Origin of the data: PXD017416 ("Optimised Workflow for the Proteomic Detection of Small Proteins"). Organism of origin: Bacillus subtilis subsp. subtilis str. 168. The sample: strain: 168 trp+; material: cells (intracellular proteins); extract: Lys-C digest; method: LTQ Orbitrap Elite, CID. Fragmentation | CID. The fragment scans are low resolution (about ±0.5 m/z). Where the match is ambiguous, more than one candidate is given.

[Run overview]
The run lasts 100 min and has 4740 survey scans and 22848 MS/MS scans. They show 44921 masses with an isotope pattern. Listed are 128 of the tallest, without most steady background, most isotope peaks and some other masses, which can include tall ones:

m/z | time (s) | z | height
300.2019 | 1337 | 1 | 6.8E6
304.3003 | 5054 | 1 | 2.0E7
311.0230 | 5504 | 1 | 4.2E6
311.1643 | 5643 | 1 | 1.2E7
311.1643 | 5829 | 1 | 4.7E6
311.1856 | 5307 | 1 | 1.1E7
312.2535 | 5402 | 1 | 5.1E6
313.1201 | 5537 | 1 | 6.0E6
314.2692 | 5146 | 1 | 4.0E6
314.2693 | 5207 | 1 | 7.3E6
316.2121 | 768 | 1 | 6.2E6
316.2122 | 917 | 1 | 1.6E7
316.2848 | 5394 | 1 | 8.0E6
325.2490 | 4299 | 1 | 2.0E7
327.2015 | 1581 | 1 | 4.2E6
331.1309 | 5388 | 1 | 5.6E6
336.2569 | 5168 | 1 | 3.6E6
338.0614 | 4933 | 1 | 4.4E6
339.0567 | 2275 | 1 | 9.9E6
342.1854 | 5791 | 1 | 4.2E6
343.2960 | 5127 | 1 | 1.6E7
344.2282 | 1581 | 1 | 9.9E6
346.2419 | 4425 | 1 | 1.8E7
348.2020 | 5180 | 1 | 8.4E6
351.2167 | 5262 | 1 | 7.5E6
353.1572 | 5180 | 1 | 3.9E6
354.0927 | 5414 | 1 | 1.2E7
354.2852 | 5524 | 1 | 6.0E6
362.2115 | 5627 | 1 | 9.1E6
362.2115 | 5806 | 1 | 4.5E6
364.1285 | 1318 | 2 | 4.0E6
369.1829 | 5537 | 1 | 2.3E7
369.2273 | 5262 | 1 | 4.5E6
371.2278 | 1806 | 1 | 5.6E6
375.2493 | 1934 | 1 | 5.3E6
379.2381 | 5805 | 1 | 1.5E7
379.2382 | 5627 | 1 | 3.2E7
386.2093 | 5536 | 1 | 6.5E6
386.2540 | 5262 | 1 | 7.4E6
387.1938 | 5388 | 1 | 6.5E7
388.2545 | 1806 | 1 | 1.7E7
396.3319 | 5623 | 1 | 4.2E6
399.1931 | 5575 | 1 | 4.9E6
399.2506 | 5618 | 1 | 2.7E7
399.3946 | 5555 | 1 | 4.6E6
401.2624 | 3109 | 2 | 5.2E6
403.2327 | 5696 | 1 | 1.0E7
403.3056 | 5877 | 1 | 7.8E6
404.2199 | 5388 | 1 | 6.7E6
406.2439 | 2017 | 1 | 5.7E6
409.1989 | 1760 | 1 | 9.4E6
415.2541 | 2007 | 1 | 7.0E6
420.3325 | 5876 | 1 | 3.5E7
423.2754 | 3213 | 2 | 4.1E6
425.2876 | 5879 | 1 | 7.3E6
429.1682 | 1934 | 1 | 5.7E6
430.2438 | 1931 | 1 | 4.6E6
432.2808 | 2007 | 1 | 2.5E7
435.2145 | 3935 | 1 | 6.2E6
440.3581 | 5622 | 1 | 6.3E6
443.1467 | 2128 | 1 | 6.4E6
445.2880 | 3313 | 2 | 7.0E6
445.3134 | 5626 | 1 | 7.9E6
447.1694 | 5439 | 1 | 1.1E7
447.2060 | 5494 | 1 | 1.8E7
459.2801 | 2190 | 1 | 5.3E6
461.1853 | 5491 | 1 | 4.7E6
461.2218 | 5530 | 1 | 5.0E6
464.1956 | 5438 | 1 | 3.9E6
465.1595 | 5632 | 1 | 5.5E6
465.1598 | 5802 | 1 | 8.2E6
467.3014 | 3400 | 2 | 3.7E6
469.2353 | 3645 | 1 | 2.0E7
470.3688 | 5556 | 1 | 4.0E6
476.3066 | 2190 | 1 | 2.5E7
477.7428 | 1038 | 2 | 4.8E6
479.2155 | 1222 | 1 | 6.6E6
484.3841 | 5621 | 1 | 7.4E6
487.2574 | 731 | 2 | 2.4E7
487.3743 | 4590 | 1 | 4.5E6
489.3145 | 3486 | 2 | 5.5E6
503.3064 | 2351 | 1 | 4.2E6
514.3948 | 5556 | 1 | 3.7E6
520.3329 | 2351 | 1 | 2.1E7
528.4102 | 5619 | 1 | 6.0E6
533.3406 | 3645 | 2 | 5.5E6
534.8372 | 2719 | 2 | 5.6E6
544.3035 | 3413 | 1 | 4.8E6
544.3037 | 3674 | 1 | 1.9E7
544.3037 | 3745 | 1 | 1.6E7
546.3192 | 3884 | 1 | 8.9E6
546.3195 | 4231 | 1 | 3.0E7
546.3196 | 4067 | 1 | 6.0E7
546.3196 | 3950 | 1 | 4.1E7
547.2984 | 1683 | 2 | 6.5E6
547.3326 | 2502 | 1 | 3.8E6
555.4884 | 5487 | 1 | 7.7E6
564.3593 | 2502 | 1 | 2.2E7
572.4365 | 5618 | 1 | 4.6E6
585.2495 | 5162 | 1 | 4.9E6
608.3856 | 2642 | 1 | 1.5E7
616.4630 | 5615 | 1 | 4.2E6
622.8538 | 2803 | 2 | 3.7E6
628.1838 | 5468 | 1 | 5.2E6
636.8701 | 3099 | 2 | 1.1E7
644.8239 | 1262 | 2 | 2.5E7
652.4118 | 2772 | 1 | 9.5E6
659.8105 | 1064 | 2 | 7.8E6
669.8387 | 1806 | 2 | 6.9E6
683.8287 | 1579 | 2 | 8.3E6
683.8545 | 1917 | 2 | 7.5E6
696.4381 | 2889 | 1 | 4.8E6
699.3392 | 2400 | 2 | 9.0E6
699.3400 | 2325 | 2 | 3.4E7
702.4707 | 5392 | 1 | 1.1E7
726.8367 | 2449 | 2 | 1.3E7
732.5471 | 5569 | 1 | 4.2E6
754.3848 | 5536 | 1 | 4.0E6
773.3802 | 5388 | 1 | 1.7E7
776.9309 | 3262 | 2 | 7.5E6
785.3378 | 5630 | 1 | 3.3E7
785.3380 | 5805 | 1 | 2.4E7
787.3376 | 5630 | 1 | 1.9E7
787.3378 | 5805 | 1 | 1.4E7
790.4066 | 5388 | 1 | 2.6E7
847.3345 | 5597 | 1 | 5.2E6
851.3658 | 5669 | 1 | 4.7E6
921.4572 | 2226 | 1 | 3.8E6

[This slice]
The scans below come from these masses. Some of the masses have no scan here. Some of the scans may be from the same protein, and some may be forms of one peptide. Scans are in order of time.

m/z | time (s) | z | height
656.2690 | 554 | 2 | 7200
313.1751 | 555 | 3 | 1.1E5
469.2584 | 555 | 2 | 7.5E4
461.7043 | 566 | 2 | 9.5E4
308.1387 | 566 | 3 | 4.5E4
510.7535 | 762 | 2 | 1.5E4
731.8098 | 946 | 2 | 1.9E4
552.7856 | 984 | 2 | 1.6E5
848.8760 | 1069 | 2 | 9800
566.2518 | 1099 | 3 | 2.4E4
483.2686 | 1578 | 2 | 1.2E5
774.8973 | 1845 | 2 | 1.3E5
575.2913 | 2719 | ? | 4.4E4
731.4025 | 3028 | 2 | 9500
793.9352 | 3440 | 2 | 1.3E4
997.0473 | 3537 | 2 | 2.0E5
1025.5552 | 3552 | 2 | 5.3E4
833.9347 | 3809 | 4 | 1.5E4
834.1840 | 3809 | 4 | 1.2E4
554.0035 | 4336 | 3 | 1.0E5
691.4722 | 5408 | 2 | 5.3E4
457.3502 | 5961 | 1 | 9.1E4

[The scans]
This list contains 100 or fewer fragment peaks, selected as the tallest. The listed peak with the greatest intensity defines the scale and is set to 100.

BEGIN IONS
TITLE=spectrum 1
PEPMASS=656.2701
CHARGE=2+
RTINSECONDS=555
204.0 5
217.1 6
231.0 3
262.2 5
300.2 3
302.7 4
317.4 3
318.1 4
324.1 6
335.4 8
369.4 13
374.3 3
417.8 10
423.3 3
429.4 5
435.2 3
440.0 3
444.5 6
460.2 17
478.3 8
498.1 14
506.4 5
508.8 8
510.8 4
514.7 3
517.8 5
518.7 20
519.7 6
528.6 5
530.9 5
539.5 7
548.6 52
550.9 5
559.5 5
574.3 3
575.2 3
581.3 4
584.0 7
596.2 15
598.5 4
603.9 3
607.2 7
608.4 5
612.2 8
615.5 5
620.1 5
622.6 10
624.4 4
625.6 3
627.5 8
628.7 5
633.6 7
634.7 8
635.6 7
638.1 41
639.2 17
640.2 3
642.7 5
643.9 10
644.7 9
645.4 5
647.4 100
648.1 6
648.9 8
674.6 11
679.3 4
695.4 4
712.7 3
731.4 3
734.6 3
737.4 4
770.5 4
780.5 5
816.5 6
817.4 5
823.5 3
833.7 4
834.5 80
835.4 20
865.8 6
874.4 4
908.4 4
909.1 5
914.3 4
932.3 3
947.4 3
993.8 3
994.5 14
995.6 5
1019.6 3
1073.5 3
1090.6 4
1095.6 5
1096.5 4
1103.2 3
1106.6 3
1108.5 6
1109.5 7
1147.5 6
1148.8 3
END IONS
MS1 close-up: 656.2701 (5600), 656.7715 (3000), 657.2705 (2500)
Call: SETC(cam)PSC(cam)QGTGK (confidence 60%)
Assignments: 217.1 (b(2)) | 300.2 (b(3)-H2O) | 318.1 (b(3)) | 369.4 (y(7)++) | 417.8 (y(8)++) | 460.2 (b(4)-H2O) | 478.3 (b(4)) | 498.1 (y(9)++) | 548.6 (y(10)++) | 647.4 (precursor-H2O++) | 737.4 (y(7)) | 816.5 (y(8)-H2O) | 834.5 (y(8)) | 835.4 (y(8) iso1) | 994.5 (y(9)) | 995.6 (y(9) iso1) | 1090.6 (b(10)-H2O) | 1095.6 (y(10)) | 1096.5 (y(10) iso1) | 1108.5 (b(10)) | 1147.5 (b(11)-H2O)

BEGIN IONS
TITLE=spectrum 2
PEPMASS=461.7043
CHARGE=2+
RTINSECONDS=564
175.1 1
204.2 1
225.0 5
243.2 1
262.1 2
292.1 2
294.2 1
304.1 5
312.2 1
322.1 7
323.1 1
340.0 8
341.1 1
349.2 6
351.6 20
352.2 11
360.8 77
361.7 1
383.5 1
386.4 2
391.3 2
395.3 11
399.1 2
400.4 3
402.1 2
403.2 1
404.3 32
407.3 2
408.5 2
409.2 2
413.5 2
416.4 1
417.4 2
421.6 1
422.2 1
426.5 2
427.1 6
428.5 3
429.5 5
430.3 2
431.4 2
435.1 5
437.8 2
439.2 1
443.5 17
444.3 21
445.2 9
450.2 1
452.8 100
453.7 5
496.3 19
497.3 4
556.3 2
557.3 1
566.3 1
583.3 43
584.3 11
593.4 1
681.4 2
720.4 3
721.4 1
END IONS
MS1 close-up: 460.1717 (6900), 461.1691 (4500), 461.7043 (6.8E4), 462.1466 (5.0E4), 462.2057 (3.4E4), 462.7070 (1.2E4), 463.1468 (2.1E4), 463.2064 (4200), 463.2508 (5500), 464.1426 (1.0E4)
Call: DSHSFSSR (confidence 99%)
Assignments: 322.1 (b(3)-H2O) | 340.0 (b(3)) | 349.2 (y(3)) | 351.6 (y(6)-H2O++) | 360.8 (y(6)++) | 395.3 (y(7)-H2O++) | 404.3 (y(7)++) | 427.1 (b(4)) | 452.8 (precursor-H2O++) | 496.3 (y(4)) | 497.3 (y(4) iso1) | 556.3 (b(5)-H2O) | 583.3 (y(5)) | 584.3 (y(5) iso1) | 720.4 (y(6)) | 721.4 (y(6) iso1)

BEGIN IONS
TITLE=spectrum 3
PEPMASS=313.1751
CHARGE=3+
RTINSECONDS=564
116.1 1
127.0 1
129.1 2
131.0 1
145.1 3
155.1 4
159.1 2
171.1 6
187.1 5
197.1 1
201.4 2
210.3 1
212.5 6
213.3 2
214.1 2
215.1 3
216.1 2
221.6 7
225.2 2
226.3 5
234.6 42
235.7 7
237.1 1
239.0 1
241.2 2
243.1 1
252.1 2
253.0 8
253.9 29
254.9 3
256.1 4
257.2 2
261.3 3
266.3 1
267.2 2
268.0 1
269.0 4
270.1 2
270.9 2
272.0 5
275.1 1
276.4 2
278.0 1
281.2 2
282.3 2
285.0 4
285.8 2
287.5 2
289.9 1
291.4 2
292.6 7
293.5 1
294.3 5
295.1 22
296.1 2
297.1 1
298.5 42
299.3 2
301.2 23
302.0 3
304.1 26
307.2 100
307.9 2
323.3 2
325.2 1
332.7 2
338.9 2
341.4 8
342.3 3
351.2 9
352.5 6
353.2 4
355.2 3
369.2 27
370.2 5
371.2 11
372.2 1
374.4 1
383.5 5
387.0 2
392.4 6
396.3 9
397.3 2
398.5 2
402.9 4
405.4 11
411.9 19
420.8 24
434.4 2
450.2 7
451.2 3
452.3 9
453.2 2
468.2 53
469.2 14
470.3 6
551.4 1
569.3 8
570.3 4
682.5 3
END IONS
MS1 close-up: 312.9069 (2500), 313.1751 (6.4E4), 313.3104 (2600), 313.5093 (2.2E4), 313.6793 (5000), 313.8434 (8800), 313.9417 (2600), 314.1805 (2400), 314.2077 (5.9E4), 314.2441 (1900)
Call: PGTITPHSK (confidence 99%)
Assignments: 155.1 (b(2)) | 234.6 (y(4)++) | 256.1 (b(3)) | 307.2 (precursor-H2O+++) | 351.2 (b(4)-H2O) | 369.2 (b(4)) | 370.2 (b(4) iso1) | 371.2 (y(3)) | 372.2 (y(3) iso1) | 396.3 (b(8)++) | 411.9 (y(8)-H2O++) | 420.8 (y(8)++) | 468.2 (y(4)) | 469.2 (y(4) iso1) | 569.3 (y(5)) | 570.3 (y(5) iso1)

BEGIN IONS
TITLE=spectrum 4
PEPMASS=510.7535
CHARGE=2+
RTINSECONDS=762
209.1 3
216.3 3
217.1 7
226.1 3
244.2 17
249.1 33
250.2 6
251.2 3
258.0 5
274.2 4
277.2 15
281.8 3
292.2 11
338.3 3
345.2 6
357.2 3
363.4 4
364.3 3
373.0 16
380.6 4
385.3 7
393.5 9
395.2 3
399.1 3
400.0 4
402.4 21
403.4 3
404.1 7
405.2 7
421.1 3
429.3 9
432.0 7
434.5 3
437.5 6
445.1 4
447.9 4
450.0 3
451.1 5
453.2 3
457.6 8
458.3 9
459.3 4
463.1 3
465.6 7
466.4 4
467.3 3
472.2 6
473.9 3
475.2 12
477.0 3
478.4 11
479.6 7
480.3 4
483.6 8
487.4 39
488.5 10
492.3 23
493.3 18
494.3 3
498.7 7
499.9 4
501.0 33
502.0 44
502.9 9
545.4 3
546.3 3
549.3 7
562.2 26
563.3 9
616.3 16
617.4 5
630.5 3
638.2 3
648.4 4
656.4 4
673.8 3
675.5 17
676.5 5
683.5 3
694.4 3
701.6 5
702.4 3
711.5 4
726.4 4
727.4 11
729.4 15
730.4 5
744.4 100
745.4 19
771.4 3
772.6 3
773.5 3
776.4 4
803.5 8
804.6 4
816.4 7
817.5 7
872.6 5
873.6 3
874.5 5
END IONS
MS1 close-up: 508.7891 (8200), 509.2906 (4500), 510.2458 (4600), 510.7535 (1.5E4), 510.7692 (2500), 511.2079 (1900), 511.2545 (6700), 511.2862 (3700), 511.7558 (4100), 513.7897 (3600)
Call: YIQENPEK (confidence 98%)
Assignments: 244.2 (y(4)++) | 249.1 (a(2)) | 277.2 (b(2)) | 373.0 (y(6)++) | 405.2 (b(3)) | 429.3 (y(7)++) | 487.4 (y(4)) | 488.5 (y(4) iso1) | 502.0 (precursor-H2O++) | 616.3 (y(5)) | 617.4 (y(5) iso1) | 648.4 (b(5)) | 726.4 (y(6)-H2O) | 727.4 (b(6)-H2O or y(6)-NH3) | 744.4 (y(6)) | 745.4 (b(6)) | 874.5 (b(7))

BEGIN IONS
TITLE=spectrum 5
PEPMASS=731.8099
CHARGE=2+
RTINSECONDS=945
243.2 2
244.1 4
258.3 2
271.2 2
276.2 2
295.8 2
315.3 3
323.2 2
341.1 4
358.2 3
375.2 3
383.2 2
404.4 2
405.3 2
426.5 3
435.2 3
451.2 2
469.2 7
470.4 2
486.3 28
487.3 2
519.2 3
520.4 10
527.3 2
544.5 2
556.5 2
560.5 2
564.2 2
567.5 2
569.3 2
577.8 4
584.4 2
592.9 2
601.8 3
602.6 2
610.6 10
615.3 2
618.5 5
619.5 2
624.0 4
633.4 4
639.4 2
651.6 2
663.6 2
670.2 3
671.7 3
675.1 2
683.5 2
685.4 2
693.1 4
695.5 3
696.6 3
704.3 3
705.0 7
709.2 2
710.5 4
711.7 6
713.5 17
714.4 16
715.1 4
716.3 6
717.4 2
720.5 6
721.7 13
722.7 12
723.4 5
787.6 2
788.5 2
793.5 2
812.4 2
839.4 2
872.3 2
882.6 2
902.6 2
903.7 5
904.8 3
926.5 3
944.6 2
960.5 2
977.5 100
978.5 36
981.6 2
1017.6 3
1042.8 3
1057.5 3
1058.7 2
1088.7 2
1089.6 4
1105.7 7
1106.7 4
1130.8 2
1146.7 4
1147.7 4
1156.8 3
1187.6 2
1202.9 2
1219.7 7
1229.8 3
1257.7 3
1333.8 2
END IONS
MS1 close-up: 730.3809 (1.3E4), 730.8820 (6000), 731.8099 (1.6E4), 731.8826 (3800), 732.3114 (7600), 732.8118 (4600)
Call: NENQPC(cam)SLDEEK (confidence 99%)
Assignments: 276.2 (y(2)) | 358.2 (b(3)) | 405.3 (y(3)) | 486.3 (b(4)) | 487.3 (b(4) iso1) | 520.4 (y(4)) | 610.6 (y(10)++) | 633.4 (y(5)) | 720.5 (y(6)) | 926.5 (b(8)-NH3) | 960.5 (y(8)-NH3) | 977.5 (y(8)) | 978.5 (y(8) iso1) | 1187.6 (b(10)) | 1219.7 (y(10))

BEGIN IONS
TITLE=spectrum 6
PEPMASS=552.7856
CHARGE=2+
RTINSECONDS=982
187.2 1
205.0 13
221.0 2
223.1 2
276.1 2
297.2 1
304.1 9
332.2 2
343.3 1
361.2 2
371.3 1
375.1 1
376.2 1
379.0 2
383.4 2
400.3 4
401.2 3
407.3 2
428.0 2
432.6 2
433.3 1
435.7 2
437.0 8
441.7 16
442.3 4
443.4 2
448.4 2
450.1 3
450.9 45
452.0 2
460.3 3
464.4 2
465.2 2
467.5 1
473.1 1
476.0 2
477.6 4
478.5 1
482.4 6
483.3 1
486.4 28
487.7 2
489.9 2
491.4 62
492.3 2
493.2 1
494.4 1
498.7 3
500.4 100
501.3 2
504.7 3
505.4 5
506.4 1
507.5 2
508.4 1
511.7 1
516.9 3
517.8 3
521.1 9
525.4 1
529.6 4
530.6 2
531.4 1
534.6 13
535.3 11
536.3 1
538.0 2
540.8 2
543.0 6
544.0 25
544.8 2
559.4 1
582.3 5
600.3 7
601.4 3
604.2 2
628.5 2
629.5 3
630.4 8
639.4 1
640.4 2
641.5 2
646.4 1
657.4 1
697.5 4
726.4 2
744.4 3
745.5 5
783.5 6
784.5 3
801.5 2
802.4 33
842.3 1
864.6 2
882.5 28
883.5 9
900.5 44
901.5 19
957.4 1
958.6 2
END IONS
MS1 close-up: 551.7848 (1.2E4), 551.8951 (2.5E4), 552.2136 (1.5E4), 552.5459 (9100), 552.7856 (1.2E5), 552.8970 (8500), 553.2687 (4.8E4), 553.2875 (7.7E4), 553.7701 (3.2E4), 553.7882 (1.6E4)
Call: EGGRTVGSGVVS (confidence 99%)
Assignments: 205.0 (y(2)) | 304.1 (y(3)) | 361.2 (y(4)) | 400.3 (b(4)) | 448.4 (y(5)) | 450.9 (b(10)++ or y(10)-H2O++) | 500.4 (b(11)++) | 505.4 (y(6)) | 506.4 (y(6) iso1) | 544.0 (precursor-H2O++) | 582.3 (b(6)-H2O) | 600.3 (b(6)) | 601.4 (b(6) iso1) | 604.2 (y(7)) | 726.4 (b(8)-H2O) | 744.4 (b(8)) | 783.5 (b(9)-H2O) | 801.5 (b(9)) | 882.5 (b(10)-H2O) | 900.5 (b(10)) | 901.5 (b(10) iso1)

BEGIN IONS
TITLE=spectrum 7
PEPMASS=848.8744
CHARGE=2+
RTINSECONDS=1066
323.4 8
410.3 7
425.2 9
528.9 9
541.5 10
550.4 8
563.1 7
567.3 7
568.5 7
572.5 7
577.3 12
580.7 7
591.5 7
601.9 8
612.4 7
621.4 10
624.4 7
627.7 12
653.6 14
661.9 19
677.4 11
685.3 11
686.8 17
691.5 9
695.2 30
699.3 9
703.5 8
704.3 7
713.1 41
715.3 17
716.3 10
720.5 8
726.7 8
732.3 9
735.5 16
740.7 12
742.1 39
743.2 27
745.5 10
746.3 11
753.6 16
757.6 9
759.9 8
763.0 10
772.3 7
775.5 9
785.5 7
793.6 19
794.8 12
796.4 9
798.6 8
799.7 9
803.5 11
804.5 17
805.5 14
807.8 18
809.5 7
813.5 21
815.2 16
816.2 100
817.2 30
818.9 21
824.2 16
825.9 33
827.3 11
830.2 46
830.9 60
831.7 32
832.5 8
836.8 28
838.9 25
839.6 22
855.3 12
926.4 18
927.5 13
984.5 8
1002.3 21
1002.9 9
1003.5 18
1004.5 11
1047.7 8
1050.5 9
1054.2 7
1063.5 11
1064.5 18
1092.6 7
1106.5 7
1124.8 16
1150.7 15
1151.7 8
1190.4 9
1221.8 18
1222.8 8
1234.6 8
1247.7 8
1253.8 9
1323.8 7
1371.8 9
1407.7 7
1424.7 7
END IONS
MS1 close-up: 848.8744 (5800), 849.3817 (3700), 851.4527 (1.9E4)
Call: TATTTASHAC(cam)PFC(cam)SGK (confidence 99%)
Assignments: 661.9 (y(12)++) | 695.2 (y(6)) | 763.0 (y(14)++) | 798.6 (y(15)++) | 855.3 (y(7)) | 926.4 (y(8)) | 927.5 (y(8) iso1) | 984.5 (b(10)-H2O) | 1002.3 (b(10)) | 1063.5 (y(9)) | 1150.7 (y(10)) | 1151.7 (y(10) iso1)

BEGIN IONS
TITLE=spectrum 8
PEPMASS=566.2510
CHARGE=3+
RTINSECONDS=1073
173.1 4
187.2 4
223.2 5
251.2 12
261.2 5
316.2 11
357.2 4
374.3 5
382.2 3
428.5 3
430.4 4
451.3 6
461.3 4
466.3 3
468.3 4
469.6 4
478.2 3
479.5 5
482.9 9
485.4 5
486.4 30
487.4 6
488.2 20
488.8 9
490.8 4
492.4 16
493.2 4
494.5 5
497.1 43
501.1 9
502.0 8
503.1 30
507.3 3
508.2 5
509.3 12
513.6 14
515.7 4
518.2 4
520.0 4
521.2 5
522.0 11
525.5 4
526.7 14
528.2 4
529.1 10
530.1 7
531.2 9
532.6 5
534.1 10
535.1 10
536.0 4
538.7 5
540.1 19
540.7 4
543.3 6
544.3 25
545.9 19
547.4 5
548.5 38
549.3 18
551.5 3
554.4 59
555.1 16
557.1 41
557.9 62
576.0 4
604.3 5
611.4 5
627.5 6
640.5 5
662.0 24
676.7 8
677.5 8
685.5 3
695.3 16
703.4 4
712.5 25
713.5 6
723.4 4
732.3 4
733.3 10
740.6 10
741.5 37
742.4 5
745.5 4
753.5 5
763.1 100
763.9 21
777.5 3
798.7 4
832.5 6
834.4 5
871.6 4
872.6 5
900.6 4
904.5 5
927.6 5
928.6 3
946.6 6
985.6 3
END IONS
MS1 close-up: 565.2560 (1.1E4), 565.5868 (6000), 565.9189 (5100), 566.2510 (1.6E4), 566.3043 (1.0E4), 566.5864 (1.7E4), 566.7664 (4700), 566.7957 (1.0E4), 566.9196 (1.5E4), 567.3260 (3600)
Same neutral mass as scan 7, in a different charge state and at about the same time. Recurring here: that scan's y(6), y(12)++ and y(14)++.
Call: TATTTASHAC(cam)PFC(cam)SGK (confidence 98%)
Assignments: 173.1 (b(2)) | 451.3 (y(4)) | 529.1 (b(6)-H2O) | 547.4 (b(6)) | 662.0 (y(12)++) | 695.3 (y(6)) | 712.5 (y(13)++) | 763.1 (y(14)++)

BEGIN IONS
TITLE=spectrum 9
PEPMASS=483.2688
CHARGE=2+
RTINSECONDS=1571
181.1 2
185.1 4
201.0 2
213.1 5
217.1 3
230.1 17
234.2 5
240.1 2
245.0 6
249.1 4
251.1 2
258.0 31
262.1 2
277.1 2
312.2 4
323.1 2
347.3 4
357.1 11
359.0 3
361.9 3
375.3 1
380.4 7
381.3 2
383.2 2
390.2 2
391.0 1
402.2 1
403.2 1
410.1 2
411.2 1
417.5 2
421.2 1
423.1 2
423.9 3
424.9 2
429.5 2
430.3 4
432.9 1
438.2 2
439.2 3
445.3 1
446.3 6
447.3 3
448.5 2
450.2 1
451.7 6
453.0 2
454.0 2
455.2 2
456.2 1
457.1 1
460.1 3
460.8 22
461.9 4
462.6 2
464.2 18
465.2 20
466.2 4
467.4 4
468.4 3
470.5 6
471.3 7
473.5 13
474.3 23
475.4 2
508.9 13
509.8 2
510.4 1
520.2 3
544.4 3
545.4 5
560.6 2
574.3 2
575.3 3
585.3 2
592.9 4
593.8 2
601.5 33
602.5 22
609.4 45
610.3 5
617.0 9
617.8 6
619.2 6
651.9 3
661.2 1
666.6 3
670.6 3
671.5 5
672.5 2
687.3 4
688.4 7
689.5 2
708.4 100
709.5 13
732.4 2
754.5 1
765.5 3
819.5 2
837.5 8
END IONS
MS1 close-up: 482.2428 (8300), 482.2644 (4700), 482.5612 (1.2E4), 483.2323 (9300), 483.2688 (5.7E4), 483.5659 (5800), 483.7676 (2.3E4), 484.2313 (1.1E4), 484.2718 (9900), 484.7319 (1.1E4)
Call: AE(cam)VYVLSK (confidence 70%)
Assignments: 217.1 (y(2)-NH3) | 230.1 (a(2)) | 234.2 (y(2)) | 240.1 (b(2)-H2O) | 258.0 (b(2)) | 347.3 (y(3)) | 357.1 (b(3)) | 446.3 (y(4)) | 447.3 (y(4) iso1) | 474.3 (precursor-H2O++) | 520.2 (b(4)) | 609.4 (y(5)) | 610.3 (y(5) iso1) | 619.2 (b(5)) | 708.4 (y(6)) | 709.5 (y(6) iso1) | 732.4 (b(6))

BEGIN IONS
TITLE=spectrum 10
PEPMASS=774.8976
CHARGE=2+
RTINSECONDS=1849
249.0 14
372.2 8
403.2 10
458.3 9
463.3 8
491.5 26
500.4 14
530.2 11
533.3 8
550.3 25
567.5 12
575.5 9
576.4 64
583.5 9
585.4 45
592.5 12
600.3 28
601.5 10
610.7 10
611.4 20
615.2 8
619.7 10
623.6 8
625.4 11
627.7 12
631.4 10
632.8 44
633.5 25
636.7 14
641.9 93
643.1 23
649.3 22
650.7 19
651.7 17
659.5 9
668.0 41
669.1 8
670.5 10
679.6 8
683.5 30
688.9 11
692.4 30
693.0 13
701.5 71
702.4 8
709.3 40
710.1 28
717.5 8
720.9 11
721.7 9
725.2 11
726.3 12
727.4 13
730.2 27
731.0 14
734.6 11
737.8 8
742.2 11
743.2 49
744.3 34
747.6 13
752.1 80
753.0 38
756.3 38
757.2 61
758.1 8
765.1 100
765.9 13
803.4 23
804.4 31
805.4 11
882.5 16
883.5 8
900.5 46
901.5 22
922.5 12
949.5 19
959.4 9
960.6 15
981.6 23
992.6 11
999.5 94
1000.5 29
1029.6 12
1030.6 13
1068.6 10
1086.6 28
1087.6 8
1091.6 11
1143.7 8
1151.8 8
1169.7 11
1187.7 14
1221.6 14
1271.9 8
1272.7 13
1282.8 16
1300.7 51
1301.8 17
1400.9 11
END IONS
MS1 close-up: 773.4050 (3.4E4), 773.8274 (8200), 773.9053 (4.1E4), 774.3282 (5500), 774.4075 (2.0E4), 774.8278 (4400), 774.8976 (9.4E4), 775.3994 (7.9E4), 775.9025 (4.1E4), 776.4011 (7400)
Against scan 6, the neutral mass is about 444.22 Da heavier. Shared peaks include that scan's b(6) and b(10). Shifted by that mass: scan 6's y(2) to 649.3 (y(6) here), y(4) to 805.4 (y(8) here), y(6) to 949.5 (y(10) here).
Call: EGGRTVGSGVVSTITE (confidence 99%)
Assignments: 249.0 (y(2)) | 372.2 (a(4)) | 463.3 (y(4)) | 550.3 (y(5)) | 600.3 (b(6)) | 649.3 (y(6)) | 701.5 (b(15)++ or y(15)-H2O++) | 726.3 (b(8)-H2O) | 727.4 (b(8)-NH3) | 805.4 (y(8)) | 882.5 (b(10)-H2O) | 900.5 (b(10)) | 901.5 (b(10) iso1) | 949.5 (y(10)) | 981.6 (b(11)-H2O) | 999.5 (b(11)) | 1000.5 (b(11) iso1) | 1068.6 (b(12)-H2O) | 1086.6 (b(12)) | 1087.6 (b(12) iso1) | 1169.7 (b(13)-H2O) | 1187.7 (b(13)) | 1272.7 (a(14)) | 1282.8 (b(14)-H2O) | 1300.7 (b(14)) | 1301.8 (b(14) iso1)

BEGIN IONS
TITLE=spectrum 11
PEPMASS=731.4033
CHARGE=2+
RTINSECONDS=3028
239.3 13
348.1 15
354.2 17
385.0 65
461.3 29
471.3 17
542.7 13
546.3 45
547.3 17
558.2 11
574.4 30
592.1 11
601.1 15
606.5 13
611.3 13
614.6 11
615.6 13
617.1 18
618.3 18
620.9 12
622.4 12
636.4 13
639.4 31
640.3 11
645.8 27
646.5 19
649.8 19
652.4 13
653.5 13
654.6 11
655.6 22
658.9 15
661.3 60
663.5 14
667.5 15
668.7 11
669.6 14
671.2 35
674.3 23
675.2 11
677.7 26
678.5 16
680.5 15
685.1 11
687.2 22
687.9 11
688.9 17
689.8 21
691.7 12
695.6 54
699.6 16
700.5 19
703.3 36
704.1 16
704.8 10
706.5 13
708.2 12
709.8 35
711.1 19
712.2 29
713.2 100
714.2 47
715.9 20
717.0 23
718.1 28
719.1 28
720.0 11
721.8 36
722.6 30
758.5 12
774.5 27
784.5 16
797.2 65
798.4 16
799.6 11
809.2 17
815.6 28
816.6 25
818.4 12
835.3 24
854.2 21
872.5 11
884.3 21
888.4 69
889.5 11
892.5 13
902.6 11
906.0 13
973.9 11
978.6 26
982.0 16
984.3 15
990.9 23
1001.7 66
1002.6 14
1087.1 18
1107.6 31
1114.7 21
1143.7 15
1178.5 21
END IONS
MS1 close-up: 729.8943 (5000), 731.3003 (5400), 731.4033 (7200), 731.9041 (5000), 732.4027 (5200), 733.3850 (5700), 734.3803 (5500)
Call: IAYLLNLDNIDGK (confidence 99%)
Assignments: 348.1 (b(3)) | 461.3 (b(4)) | 546.3 (y(5)) | 547.3 (y(5) iso1) | 574.4 (b(5)) | 639.4 (y(11)++) | 661.3 (y(6)) | 774.5 (y(7)) | 784.5 (b(7)-NH3) | 888.4 (y(8)) | 889.5 (y(8) iso1) | 1001.7 (y(9)) | 1002.6 (y(9) iso1) | 1114.7 (y(10)) | 1143.7 (b(10))

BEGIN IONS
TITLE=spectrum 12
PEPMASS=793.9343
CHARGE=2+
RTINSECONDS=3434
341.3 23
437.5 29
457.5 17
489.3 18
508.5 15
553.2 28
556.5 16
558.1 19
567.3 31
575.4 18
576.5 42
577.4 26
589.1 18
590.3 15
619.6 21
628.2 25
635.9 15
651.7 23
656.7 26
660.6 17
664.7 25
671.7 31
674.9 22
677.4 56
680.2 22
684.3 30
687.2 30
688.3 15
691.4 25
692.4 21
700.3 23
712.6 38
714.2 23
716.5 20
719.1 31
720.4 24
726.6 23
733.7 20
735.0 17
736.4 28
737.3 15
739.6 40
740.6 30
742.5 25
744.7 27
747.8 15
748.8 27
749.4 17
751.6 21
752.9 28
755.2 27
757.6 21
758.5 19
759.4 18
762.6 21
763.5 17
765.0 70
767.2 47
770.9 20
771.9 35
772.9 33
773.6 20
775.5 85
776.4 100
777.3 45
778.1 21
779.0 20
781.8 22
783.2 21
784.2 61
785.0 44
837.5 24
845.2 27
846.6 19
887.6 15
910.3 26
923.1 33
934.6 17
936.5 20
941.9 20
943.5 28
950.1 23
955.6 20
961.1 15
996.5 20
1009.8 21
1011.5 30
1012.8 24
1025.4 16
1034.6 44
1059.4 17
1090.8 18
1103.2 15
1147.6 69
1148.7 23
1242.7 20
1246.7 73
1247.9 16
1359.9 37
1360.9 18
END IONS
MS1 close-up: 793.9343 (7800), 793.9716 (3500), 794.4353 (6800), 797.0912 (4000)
Call: NIIVLDEITNSLDK (confidence 99%)
Assignments: 341.3 (b(3)) | 576.5 (y(5)) | 677.4 (y(6)) | 1011.5 (b(9)) | 1034.6 (y(9)) | 1147.6 (y(10)) | 1148.7 (y(10) iso1) | 1246.7 (y(11)) | 1247.9 (y(11) iso1) | 1359.9 (y(12)) | 1360.9 (y(12) iso1)

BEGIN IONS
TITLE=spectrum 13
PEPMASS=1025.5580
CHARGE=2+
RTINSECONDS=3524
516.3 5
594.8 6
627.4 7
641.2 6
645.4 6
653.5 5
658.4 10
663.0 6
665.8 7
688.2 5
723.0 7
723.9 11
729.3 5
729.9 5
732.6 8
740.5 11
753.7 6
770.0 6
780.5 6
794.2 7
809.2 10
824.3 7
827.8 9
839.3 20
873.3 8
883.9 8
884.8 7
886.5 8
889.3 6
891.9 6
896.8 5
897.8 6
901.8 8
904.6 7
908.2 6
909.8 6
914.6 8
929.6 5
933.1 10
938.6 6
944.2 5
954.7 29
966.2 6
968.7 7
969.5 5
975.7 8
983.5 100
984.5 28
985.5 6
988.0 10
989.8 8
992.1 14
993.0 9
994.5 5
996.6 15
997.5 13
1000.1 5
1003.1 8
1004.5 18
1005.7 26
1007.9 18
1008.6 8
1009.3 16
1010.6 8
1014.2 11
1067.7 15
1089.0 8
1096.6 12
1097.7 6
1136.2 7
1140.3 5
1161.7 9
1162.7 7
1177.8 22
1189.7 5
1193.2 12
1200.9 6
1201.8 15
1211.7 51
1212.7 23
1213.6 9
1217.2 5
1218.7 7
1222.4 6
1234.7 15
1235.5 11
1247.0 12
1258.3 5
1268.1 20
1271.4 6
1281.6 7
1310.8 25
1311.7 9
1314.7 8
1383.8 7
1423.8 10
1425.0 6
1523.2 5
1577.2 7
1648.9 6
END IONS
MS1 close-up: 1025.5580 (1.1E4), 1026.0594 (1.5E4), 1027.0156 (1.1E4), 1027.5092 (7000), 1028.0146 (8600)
Call: unassigned

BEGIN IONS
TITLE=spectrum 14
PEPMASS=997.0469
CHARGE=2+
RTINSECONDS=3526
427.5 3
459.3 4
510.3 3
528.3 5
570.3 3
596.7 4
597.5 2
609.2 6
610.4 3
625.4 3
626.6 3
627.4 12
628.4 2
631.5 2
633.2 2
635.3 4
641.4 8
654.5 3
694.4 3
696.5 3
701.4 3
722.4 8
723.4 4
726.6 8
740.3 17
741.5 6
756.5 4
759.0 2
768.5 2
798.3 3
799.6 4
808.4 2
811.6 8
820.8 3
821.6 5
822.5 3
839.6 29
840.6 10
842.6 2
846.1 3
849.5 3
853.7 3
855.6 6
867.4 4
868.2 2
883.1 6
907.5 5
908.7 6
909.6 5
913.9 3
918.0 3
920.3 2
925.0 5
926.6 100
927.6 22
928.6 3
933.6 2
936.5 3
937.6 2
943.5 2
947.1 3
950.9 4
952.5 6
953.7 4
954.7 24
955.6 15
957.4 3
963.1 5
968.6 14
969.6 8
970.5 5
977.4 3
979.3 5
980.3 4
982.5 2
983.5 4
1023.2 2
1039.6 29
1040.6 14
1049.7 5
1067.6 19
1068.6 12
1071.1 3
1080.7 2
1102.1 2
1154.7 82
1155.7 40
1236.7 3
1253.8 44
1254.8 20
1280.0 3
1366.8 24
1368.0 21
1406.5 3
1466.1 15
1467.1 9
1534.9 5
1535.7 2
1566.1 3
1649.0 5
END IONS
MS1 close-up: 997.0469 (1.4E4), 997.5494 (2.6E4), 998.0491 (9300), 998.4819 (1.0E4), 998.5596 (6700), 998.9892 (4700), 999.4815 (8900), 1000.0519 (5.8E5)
Call: ELADVVLVDIPQLENPTK (confidence 99%)
Assignments: 459.3 (y(4)) | 510.3 (b(5)-H2O) | 528.3 (b(5)) | 570.3 (y(5)-H2O) | 627.4 (b(6)) | 628.4 (b(6) iso1) | 701.4 (y(6)) | 722.4 (b(7)-H2O) | 723.4 (b(7)-H2O iso1) | 740.3 (b(7)) | 811.6 (a(8)) | 821.6 (b(8)-H2O) | 839.6 (b(8)) | 926.6 (y(8)) | 927.6 (y(8) iso1) | 936.5 (b(9)-H2O) | 954.7 (b(9)) | 955.6 (b(9) iso1) | 1039.6 (y(9)) | 1040.6 (y(9) iso1) | 1049.7 (b(10)-H2O) | 1067.6 (b(10)) | 1068.6 (b(10) iso1) | 1154.7 (y(10)) | 1155.7 (y(10) iso1) | 1236.7 (y(11)-NH3) | 1253.8 (y(11)) | 1254.8 (y(11) iso1) | 1366.8 (y(12)) | 1368.0 (y(12) iso1) | 1534.9 (b(14)) | 1535.7 (b(14) iso1) | 1649.0 (b(15))

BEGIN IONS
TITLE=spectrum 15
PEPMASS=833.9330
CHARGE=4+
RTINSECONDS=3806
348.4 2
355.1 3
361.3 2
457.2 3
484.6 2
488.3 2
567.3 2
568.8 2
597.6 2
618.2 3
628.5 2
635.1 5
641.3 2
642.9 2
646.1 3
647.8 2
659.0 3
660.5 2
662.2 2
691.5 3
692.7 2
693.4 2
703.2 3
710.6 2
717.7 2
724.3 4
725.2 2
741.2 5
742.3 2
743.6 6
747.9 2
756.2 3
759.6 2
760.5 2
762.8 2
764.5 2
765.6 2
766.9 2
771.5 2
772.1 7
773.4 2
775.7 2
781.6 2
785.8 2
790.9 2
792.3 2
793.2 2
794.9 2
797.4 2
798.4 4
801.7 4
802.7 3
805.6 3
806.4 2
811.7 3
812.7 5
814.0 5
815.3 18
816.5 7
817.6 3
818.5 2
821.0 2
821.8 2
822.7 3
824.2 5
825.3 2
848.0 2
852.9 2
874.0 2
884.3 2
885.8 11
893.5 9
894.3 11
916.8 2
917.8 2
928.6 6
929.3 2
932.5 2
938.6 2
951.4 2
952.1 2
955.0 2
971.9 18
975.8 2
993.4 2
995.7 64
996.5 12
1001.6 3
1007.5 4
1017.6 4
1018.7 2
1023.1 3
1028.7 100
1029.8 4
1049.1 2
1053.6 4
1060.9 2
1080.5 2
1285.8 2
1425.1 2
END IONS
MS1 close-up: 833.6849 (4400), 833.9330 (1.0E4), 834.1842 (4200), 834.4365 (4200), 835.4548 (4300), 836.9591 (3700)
Call: TFVAEELNLSVKDVTGFVLGGHGDDM(ox)VPLVR at M+2 (confidence 70%); else TFVAEELN(deam)LSVKDVTGFVLGGHGDDM(ox)VPLVR at M+1 (confidence 25%)
The extra dalton could be deamidation or an isotope peak.
Assignments under the best match: 815.3 (b(15)-H2O++ or b(15)-NH3++) | 885.8 (y(25)+++) | 893.5 (y(17)++) | 971.9 (y(27)+++) | 995.7 (y(28)+++)

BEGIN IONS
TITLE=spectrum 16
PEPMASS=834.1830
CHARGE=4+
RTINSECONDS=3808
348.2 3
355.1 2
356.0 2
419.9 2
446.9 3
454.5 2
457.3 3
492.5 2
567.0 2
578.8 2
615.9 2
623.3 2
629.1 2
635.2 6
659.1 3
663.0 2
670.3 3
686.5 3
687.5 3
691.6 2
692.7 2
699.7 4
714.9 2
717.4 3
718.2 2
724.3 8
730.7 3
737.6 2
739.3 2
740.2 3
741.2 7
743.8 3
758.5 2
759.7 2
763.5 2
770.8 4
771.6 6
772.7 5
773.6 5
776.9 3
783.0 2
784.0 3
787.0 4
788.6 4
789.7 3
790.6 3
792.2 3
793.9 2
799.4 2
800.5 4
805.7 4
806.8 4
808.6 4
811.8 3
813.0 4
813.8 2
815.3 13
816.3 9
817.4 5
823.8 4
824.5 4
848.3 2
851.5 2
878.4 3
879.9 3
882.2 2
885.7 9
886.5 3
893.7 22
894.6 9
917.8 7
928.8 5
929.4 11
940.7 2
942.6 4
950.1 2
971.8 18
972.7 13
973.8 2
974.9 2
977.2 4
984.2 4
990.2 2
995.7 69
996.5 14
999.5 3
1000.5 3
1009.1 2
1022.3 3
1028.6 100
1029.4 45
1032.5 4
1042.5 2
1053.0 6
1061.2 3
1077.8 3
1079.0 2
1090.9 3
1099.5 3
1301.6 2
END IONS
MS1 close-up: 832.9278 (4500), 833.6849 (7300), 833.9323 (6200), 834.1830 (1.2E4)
Call: TFVAEELNLSVKDVTGFVLGGHGDDM(ox)VPLVR at M+3 (confidence 75%); else TFVAEELN(deam)LSVKDVTGFVLGGHGDDM(ox)VPLVR at M+2 (confidence 25%)
The extra dalton could be deamidation or an isotope peak.
Assignments under the best match: 348.2 (b(3)) | 724.3 (b(13)++) | 815.3 (b(15)-H2O++) | 885.7 (y(25)+++) | 893.7 (y(17)++) | 971.8 (y(27)+++) | 1028.6 (y(29)+++)

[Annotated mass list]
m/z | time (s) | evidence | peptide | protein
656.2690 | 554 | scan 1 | SETC(cam)PSC(cam)QGTGK (uncertain) | yuiA, if the peptide is right
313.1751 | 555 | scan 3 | PGTITPHSK | tuf
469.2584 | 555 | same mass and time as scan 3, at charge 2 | PGTITPHSK | tuf
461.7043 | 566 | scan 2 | DSHSFSSR | yuiA
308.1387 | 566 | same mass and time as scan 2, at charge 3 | DSHSFSSR | yuiA
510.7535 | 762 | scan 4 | YIQENPEK | yydI
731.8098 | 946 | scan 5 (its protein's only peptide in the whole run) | NENQPC(cam)SLDEEK | yvcA (rests on one peptide)
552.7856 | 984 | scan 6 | EGGRTVGSGVVS | tuf
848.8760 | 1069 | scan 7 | TATTTASHAC(cam)PFC(cam)SGK | yuiA
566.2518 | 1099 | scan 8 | TATTTASHAC(cam)PFC(cam)SGK | yuiA
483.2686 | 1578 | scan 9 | AE(cam)VYVLSK (uncertain) | tuf, if the peptide is right
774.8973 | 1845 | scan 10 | EGGRTVGSGVVSTITE | tuf
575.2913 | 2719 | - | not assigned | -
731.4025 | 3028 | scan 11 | IAYLLNLDNIDGK | yydI
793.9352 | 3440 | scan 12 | NIIVLDEITNSLDK | yydI
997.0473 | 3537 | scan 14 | ELADVVLVDIPQLENPTK | mdh
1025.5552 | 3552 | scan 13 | not assigned | -
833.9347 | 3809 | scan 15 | TFVAEELNLSVKDVTGFVLGGHGDDM(ox)VPLVR at M+2 (uncertain) | mdh
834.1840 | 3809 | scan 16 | TFVAEELNLSVKDVTGFVLGGHGDDM(ox)VPLVR at M+3 (uncertain) | mdh
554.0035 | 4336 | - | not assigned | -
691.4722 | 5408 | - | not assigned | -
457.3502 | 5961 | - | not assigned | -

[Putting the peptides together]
- Scans 2, 7 and 8: 2 peptides of Uncharacterized protein YuiA (yuiA, O32110). These scans cover residues 3-18 and 40-47 of its 47 residues. Scan 1 may belong here too.
- Scans 3, 6 and 10: 3 peptides of Elongation factor Tu (tuf, P33166). These scans cover residues 298-306 and 381-396 of its 396 residues. Scan 9 may belong here too.
- Scans 4, 11 and 12: 3 peptides of Probable peptide export ATP-binding protein YydI (yydI, Q45593). These scans cover residues 96-108, 133-146 and 159-166 of its 209 residues.
- Scans 14, 15 and 16: 2 peptides of Malate dehydrogenase (mdh, P49814). These scans cover residues 28-45 and 159-189 of its 312 residues.